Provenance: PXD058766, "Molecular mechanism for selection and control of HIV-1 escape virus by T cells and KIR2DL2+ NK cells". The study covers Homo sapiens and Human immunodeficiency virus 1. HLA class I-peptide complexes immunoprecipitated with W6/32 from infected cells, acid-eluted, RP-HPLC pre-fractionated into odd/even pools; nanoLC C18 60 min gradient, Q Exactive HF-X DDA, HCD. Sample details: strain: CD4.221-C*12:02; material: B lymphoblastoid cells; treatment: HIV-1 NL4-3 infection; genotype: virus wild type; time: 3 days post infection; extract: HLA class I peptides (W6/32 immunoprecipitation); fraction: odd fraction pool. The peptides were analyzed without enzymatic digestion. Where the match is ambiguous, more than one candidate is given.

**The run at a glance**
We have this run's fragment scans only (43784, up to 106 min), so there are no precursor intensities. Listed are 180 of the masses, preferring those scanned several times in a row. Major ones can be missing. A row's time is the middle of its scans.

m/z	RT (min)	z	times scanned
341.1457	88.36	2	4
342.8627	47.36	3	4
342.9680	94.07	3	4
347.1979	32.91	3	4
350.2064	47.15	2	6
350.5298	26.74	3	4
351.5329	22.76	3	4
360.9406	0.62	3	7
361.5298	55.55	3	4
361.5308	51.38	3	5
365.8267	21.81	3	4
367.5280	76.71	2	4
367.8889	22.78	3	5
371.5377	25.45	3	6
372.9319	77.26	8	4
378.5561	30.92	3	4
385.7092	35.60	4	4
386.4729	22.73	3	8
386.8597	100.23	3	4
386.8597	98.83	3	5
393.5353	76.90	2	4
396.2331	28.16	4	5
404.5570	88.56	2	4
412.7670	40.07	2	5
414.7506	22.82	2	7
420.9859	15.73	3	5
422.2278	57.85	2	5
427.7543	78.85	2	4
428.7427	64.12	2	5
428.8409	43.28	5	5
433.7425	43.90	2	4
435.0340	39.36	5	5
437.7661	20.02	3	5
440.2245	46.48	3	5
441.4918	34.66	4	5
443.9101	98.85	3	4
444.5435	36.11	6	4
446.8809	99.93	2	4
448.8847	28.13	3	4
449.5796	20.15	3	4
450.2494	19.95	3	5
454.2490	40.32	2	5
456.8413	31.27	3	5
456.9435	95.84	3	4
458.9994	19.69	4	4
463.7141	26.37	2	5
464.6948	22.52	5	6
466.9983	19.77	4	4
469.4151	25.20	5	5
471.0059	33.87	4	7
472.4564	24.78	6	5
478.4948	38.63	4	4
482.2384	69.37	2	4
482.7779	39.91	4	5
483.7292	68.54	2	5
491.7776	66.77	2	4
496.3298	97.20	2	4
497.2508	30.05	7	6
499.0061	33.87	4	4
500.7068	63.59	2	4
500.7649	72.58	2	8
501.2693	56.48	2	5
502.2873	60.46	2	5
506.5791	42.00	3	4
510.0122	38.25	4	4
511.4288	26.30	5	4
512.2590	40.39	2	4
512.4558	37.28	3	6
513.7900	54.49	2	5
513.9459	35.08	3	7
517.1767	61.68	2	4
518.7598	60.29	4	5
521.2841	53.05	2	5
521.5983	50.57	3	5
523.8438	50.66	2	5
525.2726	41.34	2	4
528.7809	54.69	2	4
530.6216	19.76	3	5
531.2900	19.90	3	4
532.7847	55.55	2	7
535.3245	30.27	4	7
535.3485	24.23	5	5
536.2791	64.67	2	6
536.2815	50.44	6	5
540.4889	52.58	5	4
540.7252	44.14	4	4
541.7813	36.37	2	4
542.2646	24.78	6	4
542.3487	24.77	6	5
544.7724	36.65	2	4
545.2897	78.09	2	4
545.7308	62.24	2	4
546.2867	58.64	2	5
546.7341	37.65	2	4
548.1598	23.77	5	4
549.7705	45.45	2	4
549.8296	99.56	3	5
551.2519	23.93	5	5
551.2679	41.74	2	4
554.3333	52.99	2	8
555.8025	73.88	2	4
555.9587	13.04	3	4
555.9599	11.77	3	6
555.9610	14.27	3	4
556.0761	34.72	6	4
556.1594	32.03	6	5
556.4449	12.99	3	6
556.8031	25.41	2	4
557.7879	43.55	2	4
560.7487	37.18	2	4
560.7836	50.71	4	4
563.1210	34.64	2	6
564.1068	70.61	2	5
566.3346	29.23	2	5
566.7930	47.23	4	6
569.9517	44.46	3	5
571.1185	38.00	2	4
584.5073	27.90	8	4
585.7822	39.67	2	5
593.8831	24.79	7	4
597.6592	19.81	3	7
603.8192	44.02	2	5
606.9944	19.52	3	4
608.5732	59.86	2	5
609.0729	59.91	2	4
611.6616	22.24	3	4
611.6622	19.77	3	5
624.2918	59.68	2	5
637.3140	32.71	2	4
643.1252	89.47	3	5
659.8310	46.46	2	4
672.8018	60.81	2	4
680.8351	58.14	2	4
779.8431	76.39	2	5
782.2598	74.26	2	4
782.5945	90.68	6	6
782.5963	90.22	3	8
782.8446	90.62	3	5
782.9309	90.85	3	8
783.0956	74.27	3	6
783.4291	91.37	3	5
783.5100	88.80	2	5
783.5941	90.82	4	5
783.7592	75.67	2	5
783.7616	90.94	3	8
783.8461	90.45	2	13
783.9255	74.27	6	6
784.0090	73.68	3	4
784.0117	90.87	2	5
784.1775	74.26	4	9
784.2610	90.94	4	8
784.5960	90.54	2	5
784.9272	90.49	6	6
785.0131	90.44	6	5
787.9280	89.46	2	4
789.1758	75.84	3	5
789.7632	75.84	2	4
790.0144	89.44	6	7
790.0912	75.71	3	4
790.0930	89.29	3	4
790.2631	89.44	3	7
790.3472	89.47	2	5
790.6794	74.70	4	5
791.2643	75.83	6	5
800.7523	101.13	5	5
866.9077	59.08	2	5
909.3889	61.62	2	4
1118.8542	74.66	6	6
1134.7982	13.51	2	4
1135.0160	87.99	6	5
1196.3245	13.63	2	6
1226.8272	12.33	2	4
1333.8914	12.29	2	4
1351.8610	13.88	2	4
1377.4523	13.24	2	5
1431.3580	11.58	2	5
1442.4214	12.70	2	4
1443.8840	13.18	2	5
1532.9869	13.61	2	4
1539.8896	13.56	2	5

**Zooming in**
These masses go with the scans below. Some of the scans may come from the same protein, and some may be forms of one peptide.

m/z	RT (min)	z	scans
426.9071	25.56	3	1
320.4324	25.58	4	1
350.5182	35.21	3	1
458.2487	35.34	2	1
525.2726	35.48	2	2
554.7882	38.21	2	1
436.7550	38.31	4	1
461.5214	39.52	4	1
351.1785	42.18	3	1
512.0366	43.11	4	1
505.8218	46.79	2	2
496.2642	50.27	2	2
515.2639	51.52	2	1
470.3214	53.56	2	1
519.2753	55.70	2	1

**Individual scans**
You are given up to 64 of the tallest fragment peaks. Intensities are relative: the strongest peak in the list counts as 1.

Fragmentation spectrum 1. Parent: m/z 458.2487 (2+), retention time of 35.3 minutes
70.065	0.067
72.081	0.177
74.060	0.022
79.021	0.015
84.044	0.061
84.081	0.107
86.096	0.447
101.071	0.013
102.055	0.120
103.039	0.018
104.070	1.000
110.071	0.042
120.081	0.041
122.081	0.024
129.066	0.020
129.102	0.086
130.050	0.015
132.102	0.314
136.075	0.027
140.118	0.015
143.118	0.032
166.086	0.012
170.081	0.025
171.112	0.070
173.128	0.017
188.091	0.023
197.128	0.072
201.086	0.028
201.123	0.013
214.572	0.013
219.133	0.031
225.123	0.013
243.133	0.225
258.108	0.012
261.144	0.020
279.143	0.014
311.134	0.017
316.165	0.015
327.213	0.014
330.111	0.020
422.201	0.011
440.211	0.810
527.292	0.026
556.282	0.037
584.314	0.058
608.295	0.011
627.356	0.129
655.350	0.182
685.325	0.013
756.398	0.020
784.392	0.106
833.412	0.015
Proposed peptide: VAREAGAEL
Chance of being right: 0.90
Runners-up: LGREQAEL (0.05)
More than one sequence is compatible with the scan.
Ions assigned for the first candidate:
y1: 132.102
y2: 261.144
b2: 171.112
b3: 327.213
b5: 527.292
b6: 584.314
b7: 655.350
b8: 784.392
y2-H2O: 243.133
a2: 143.118
a7: 627.356
a8: 756.398
internal-EAG: 258.108
imm(V): 72.081
imm(E-H2O): 84.044
imm(L/I): 86.096
imm(E): 102.055

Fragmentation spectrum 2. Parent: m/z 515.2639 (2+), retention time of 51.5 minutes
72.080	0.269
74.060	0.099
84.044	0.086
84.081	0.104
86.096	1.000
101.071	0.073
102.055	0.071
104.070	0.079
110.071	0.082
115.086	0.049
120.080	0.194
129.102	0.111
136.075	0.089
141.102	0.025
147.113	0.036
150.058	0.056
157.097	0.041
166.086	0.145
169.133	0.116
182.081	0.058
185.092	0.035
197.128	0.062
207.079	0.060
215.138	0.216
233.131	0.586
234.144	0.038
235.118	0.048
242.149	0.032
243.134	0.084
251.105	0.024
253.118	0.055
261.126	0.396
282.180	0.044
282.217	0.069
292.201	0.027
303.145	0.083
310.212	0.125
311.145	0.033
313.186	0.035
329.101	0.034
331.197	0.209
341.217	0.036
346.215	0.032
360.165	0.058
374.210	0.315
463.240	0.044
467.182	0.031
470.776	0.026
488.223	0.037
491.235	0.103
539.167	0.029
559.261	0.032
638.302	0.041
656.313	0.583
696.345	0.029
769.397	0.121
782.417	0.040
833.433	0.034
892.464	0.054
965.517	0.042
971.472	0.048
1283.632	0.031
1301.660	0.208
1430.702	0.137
Proposed peptide: M(+15.99)IIPAQGHF
Chance of being right: 0.99
Ions assigned:
y1: 166.086
y2: 303.145
y3: 360.165
y4: 488.223
y5: 559.261
y6: 656.313
y7: 769.397
b2: 261.126
b3: 374.210
b2-CH4SO: 197.128
b3-CH4SO: 310.212
a2: 233.131
a3: 346.215
internal-IPA: 282.180
internal-PAQGH: 491.235
imm(Q-NH3): 84.044
imm(L/I): 86.096
imm(Q): 101.071
imm(H): 110.071
imm(F): 120.080

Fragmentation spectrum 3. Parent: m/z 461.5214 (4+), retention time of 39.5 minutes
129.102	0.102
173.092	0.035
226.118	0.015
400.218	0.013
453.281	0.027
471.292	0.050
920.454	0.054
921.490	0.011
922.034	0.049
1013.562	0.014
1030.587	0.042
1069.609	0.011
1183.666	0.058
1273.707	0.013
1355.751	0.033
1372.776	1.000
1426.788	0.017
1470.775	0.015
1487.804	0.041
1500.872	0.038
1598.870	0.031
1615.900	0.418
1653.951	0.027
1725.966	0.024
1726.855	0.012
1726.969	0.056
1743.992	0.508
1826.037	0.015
Proposed peptide: VKKDFRSVRLRDLGPG
Chance of being right: 0.90
Ions assigned:
y2: 173.092
y10: 1069.609
y12: 1372.776
y13: 1487.804
y14: 1615.900
y15: 1743.992
b4: 471.292
b12: 1500.872
y12-NH3: 1355.751
y13-NH3: 1470.775
y14-NH3: 1598.870
y15-NH3: 1726.969
b4-H2O: 453.281
b14-NH3: 1653.951
p++: 922.034

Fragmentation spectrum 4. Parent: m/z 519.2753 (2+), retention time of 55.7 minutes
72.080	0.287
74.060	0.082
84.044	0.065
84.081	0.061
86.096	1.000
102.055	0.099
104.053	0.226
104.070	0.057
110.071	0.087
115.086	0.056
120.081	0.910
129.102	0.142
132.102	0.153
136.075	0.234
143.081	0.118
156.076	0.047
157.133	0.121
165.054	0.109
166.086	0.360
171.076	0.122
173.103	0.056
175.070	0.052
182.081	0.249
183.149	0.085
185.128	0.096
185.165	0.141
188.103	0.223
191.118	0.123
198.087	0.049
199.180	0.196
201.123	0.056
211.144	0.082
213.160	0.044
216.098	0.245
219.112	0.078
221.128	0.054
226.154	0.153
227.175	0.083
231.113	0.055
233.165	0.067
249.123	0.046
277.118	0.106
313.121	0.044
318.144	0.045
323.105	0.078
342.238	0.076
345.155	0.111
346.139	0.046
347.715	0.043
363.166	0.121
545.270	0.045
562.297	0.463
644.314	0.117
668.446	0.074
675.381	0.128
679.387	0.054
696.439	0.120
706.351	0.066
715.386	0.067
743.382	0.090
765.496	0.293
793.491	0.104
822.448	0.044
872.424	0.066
Proposed peptide: NTFLPKNGF
Chance of being right: 0.99
Ions assigned:
y1: 166.086
y5: 562.297
y6: 675.381
y7: 822.448
b2: 216.098
b3: 363.166
y5-NH3: 545.270
b2-H2O: 198.087
b3-H2O: 345.155
b3-NH3: 346.139
a2: 188.103
internal-LP-CO: 183.149
internal-LP: 211.144
internal-TF-CO: 221.128
internal-PK: 226.154
internal-TF-H2O: 231.113
internal-TF: 249.123
imm(T): 74.060
imm(K-NH3): 84.081
imm(L/I): 86.096
imm(F): 120.081

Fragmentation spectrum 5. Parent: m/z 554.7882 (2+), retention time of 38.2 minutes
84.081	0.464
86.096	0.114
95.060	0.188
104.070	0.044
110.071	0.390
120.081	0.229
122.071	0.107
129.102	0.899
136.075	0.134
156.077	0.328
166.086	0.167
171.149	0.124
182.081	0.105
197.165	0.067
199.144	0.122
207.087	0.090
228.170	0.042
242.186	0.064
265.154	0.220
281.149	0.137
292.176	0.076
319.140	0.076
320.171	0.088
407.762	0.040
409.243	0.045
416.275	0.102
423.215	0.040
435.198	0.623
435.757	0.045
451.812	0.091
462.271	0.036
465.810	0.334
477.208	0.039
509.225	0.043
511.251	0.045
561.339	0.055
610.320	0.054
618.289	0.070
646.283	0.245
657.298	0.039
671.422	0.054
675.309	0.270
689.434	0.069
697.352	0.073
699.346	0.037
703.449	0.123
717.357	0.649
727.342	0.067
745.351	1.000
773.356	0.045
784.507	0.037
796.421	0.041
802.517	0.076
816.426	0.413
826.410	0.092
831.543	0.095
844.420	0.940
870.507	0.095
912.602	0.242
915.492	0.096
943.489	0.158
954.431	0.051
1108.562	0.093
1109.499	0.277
Proposed peptide: FSHHHVVVF
Chance of being right: 0.99
Ions assigned:
y1: 166.086
y2: 265.154
b4: 509.225
b5: 646.283
b6: 745.351
b7: 844.420
b8: 943.489
b6-H2O: 727.342
b7-H2O: 826.410
a5: 618.289
a6: 717.357
a7: 816.426
a8: 915.492
p: 1108.562
internal-HHHV: 511.251
imm(H): 110.071
imm(F): 120.081

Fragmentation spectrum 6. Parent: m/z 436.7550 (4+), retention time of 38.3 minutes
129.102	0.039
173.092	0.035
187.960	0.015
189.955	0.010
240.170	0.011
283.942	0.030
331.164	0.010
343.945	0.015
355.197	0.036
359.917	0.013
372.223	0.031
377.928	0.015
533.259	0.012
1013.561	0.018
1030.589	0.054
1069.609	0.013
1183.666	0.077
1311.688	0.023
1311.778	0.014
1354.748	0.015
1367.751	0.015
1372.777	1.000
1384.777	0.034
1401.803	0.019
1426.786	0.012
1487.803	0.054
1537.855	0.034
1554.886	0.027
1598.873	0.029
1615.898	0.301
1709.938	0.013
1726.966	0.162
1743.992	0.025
Relative to scan 3, the neutral mass is about 99.07 Da lighter. Shared peaks include scan 3's y2, y10, y12, y13 and y14. Moved by the same mass: that scan's b4 to 372.223 (b3 here), b12 to 1401.803 (b11 here).
Proposed peptide: KKDFRSVRLRDLGPG
Chance of being right: 0.90
Ions assigned:
y2: 173.092
y10: 1069.609
y12: 1372.777
y13: 1487.803
y14: 1615.898
b2++: 129.102
b3: 372.223
b11: 1401.803
y14-NH3: 1598.873
b2-NH3: 240.170
b3-NH3: 355.197
b11-NH3: 1384.777
b13-NH3: 1554.886
p: 1743.992

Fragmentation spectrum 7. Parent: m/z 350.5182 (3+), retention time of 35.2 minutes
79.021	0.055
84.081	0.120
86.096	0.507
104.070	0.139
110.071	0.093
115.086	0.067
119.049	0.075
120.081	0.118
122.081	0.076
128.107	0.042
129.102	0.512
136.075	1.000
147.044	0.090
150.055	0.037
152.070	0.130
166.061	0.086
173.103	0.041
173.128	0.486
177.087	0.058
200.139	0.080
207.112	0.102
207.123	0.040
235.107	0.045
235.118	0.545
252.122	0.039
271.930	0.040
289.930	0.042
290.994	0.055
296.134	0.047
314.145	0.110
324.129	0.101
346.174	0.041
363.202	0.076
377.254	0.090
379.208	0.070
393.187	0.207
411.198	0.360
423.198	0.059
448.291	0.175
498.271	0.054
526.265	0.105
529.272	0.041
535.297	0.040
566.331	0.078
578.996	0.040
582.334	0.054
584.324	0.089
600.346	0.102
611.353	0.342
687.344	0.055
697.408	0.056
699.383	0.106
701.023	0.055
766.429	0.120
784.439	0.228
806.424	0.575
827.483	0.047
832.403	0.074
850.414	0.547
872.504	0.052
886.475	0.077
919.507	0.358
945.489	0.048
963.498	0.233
Proposed peptide: YAKYLPHSA
Chance of being right: 0.99
Ions assigned:
y2: 177.087
y3: 314.145
y4: 411.198
y6: 687.344
y8: 886.475
b2: 235.107
b3: 363.202
b4: 526.265
y3-H2O: 296.134
y4-H2O: 393.187
b3-NH3: 346.174
a2: 207.112
a4: 498.271
imm(K-NH3): 84.081
imm(L/I): 86.096
imm(H): 110.071
imm(Y): 136.075

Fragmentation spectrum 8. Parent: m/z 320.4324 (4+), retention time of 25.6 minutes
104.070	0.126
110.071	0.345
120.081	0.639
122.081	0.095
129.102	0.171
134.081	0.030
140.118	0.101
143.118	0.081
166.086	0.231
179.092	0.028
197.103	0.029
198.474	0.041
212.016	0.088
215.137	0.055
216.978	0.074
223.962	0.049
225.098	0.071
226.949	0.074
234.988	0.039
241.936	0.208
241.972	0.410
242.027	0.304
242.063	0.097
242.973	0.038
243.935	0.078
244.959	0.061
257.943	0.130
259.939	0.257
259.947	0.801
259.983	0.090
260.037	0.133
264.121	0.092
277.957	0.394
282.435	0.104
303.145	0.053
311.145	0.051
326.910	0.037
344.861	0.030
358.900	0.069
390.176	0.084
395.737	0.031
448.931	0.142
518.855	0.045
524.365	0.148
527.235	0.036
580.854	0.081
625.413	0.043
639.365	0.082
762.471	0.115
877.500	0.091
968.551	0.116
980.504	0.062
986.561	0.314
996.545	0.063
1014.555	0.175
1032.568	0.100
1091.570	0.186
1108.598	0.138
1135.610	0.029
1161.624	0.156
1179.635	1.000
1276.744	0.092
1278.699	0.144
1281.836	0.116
Proposed peptide: VAKHPVTRSHF
Chance of being right: 0.99
Ions assigned:
y1: 166.086
y2: 303.145
y3: 390.176
y8: 980.504
y9: 1108.598
y10: 1179.635
y9-NH3: 1091.570
y10-H2O: 1161.624
a2: 143.118
p: 1278.699
imm(H): 110.071
imm(F): 120.081

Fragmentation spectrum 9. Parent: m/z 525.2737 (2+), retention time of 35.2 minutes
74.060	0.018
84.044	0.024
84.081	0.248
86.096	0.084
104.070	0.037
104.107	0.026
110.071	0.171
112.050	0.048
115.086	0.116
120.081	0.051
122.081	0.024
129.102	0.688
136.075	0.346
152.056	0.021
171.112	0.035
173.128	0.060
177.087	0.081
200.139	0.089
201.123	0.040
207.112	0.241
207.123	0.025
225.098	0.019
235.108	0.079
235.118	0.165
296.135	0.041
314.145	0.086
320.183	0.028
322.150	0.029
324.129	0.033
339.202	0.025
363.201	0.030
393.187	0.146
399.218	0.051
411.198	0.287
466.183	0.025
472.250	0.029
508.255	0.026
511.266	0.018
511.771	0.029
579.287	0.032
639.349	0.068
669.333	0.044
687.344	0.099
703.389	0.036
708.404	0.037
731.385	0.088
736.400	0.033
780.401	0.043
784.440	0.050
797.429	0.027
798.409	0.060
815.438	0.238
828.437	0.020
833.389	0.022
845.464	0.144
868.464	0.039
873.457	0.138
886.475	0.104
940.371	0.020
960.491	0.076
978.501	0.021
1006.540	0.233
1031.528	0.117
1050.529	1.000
The same neutral mass as scan 7, at another charge and at about the same time. Recurring here: that scan's b2, b3, y2, y3, y4, y6 and y8.
Proposed peptide: YAKYLPHSA
Chance of being right: 0.99
Ions assigned:
y2: 177.087
y3: 314.145
y4: 411.198
y6: 687.344
y7: 815.438
y8: 886.475
b2: 235.108
b3: 363.201
b5: 639.349
b6: 736.400
b7: 873.457
b8: 960.491
y3-H2O: 296.135
y4-H2O: 393.187
y6-H2O: 669.333
y7-H2O: 797.429
y7-NH3: 798.409
y7-H2O++: 399.218
y8-H2O: 868.464
b4-H2O: 508.255
a2: 207.112
a6: 708.404
a7: 845.464
internal-AK: 200.139
internal-PH-CO: 207.123
internal-HS: 225.098
internal-PH: 235.118
internal-PHS: 322.150
internal-YLPH: 511.266
imm(K-NH3): 84.081
imm(L/I): 86.096
imm(H): 110.071
imm(Y): 136.075

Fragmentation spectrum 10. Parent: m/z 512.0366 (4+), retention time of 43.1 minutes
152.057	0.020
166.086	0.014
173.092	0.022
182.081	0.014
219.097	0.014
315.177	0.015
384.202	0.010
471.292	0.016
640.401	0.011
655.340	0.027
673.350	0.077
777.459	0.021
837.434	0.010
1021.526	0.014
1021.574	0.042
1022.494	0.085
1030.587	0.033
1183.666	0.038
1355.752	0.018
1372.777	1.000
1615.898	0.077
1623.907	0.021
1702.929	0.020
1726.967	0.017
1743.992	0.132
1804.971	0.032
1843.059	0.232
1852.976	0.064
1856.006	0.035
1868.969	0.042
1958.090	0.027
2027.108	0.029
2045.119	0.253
Against scan 3, this peptide measures about 202.06 Da heavier. Shared peaks include scan 3's y2, y12, y14 and y15. Shifted by that mass: that scan's b4 to 673.350 (b6 here), b12 to 1702.929 (b14 here).
Proposed peptide: SDVKKDFRSVRLRDLGPG
Chance of being right: 0.90
Ions assigned:
y2: 173.092
y12: 1372.777
y14: 1615.898
y15: 1743.992
y16: 1843.059
y17: 1958.090
b6: 673.350
b14: 1702.929
y12-NH3: 1355.752
y15-NH3: 1726.967
b6-H2O: 655.340
b16-NH3: 1856.006
p: 2045.119
internal-DVKK: 471.292

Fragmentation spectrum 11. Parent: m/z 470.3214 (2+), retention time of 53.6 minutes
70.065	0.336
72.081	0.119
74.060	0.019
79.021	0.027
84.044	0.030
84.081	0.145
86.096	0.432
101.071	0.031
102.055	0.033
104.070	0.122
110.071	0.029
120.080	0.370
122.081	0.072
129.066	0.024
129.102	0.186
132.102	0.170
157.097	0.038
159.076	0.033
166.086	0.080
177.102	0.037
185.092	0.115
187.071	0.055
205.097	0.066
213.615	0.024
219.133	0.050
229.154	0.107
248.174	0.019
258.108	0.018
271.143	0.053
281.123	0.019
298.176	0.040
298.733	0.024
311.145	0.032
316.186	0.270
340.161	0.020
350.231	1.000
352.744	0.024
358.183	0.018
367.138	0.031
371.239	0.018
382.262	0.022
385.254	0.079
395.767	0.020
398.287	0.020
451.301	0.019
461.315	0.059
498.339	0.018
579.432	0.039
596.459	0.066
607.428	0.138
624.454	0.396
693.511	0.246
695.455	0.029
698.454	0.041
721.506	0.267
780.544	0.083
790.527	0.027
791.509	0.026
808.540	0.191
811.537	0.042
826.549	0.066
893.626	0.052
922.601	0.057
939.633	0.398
Proposed peptide: KIRILPSL
Chance of being right: 0.99
Ions assigned:
y1: 132.102
y2: 219.133
y3: 316.186
y6: 698.454
y7: 811.537
b3: 398.287
b5: 624.454
b6: 721.506
b7: 808.540
y3-H2O: 298.176
b5-NH3: 607.428
b6-NH3++: 352.744
b7-H2O: 790.527
b7-NH3: 791.509
b7-H2O++: 395.767
a5: 596.459
a6: 693.511
a7: 780.544
p-H2O++: 461.315
p: 939.633
imm(P): 70.065
imm(K-NH3): 84.081
imm(L/I): 86.096

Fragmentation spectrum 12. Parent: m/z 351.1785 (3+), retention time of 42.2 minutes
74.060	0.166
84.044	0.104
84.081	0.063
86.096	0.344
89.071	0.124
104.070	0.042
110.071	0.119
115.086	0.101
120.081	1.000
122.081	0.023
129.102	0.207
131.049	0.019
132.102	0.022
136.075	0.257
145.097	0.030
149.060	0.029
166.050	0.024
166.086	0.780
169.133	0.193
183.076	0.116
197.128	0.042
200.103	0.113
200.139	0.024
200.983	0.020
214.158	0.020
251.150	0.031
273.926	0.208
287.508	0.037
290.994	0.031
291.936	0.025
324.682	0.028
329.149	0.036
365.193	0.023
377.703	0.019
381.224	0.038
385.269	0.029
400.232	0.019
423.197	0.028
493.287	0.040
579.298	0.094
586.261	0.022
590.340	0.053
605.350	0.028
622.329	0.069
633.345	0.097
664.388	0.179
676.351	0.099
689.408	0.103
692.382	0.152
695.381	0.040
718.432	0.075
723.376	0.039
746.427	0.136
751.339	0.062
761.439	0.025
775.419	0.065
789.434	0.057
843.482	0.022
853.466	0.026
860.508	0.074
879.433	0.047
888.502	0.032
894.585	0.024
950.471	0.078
Proposed peptide: TAKGDLHYF
Chance of being right: 0.99
Ions assigned:
y1: 166.086
y2: 329.149
y6: 751.339
y7: 879.433
y8: 950.471
b7: 723.376
a1: 74.060
a2: 145.097
a7: 695.381
internal-AK: 200.139
internal-LH: 251.150
internal-GDLH: 423.197
imm(K-NH3): 84.081
imm(L/I): 86.096
imm(H): 110.071
imm(F): 120.081
imm(Y): 136.075

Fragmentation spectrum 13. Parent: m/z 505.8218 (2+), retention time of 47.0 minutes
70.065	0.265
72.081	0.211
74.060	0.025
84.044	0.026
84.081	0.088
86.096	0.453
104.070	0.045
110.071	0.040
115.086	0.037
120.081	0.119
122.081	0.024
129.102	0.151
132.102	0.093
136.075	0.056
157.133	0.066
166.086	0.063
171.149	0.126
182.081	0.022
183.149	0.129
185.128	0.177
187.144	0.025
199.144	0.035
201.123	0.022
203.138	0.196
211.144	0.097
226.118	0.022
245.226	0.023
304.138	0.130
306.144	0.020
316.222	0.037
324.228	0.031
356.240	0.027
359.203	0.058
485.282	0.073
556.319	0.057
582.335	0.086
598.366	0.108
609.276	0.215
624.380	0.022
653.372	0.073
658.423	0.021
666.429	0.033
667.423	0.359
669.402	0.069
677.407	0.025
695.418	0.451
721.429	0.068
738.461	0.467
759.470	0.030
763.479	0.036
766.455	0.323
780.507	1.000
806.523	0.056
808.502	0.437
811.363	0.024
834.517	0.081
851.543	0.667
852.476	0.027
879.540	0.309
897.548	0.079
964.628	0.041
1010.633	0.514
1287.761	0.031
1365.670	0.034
Proposed peptide: RAKEPILAL
Chance of being right: 0.98
Ions assigned:
y1: 132.102
y2: 203.138
y3: 316.222
b3: 356.240
b4: 485.282
b5: 582.335
b6: 695.418
b7: 808.502
b8: 879.540
y2-H2O: 185.128
b6-H2O: 677.407
a6: 667.423
a7: 780.507
a8: 851.543
p: 1010.633
internal-PIL: 324.228
imm(P): 70.065
imm(E-H2O): 84.044
imm(K-NH3): 84.081
imm(L/I): 86.096

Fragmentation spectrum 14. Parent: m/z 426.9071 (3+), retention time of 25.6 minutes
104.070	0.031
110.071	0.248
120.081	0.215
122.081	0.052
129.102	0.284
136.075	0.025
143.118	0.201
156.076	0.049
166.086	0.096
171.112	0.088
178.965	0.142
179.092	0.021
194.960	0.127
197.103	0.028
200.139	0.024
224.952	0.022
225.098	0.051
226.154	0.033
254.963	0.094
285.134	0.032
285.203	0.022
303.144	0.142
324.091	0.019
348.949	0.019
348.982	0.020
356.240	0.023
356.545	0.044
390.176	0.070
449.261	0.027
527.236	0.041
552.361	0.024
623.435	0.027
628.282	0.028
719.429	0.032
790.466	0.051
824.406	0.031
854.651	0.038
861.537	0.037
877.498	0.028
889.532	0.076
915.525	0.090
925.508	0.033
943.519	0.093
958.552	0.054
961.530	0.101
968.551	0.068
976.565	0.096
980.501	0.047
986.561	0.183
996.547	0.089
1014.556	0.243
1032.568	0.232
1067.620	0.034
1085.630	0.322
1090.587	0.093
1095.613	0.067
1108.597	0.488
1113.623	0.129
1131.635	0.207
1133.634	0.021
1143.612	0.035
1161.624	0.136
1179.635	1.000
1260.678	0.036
Same neutral mass as scan 8, in a different charge state and at about the same time. Shared peaks include that scan's y1, y2, y3, y8, y9 and y10.
Proposed peptide: VAKHPVTRSHF
Chance of being right: 0.95
Ions assigned:
y1: 166.086
y2: 303.144
y3: 390.176
y8: 980.501
y9: 1108.597
y10: 1179.635
b2: 171.112
b8: 889.532
b9: 976.565
b10: 1113.623
y2-H2O: 285.134
y9-H2O: 1090.587
y10-H2O: 1161.624
b9-H2O: 958.552
b10-H2O: 1095.613
a2: 143.118
a8: 861.537
a10: 1085.630
internal-SH-CO: 197.103
internal-AK: 200.139
internal-SH: 225.098
imm(H): 110.071
imm(F): 120.081

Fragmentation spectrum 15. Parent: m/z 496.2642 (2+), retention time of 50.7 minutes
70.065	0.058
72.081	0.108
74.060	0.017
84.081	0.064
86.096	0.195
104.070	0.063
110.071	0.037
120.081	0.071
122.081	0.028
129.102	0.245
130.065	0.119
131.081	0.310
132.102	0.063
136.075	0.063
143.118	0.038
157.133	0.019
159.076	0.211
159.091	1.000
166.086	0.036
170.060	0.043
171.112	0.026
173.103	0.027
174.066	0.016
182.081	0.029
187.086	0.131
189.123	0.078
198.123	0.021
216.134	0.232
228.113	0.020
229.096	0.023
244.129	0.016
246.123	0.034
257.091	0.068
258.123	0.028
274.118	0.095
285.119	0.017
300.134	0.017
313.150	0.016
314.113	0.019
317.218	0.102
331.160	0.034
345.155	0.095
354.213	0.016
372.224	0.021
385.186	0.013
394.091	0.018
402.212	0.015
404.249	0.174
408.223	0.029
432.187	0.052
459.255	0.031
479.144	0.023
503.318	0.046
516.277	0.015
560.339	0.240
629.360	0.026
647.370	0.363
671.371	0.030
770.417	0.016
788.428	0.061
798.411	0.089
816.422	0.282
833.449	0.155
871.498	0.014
Proposed peptide: SAWSGVSKGL
Chance of being right: 0.99
Ions assigned:
y1: 132.102
y2: 189.123
y3: 317.218
y4: 404.249
y5: 503.318
y6: 560.339
y7: 647.370
y8: 833.449
b2: 159.076
b3: 345.155
b4: 432.187
y2-H2O: 171.112
y7-H2O: 629.360
y8-NH3: 816.422
y8-H2O++: 408.223
a2: 131.081
internal-SK-H2O: 198.123
internal-SK: 216.134
internal-SGV: 244.129
internal-WS-CO: 246.123
internal-AW: 258.123
internal-WS: 274.118
internal-SGVS: 331.160
internal-GVSK: 372.224
imm(V): 72.081
imm(K-NH3): 84.081
imm(L/I): 86.096
imm(W): 159.091

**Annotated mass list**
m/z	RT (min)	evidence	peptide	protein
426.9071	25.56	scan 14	VAKHPVTRSHF	ZNF479
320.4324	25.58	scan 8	VAKHPVTRSHF	ZNF479
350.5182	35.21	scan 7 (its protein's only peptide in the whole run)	YAKYLPHSA	RPS5 (rests on one peptide)
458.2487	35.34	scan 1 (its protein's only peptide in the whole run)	VAREAGAEL	AFG2B (rests on one peptide)
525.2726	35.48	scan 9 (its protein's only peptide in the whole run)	YAKYLPHSA	RPS5 (rests on one peptide)
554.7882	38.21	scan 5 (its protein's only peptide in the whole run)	FSHHHVVVF	SLC37A3 (rests on one peptide)
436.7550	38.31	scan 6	KKDFRSVRLRDLGPG	AGRN
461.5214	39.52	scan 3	VKKDFRSVRLRDLGPG	AGRN
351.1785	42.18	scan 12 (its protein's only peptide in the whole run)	TAKGDLHYF	NEURL4 (rests on one peptide)
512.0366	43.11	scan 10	SDVKKDFRSVRLRDLGPG	AGRN
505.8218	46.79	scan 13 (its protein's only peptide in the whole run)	RAKEPILAL	ATR (rests on one peptide)
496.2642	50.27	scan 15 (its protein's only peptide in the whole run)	SAWSGVSKGL	IL2RG (rests on one peptide)
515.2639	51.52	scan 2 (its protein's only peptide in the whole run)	M(+15.99)IIPAQGHF	LMAN1 (rests on one peptide)
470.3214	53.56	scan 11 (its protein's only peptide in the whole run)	KIRILPSL	DUS2 (rests on one peptide)
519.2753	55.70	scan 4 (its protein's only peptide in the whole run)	NTFLPKNGF	LARP4B (rests on one peptide)

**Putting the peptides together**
- Scans 3, 6 and 10: 3 peptides of Agrin (AGRN, O00468). These scans cover residues 1180-1197 of its 2068 residues.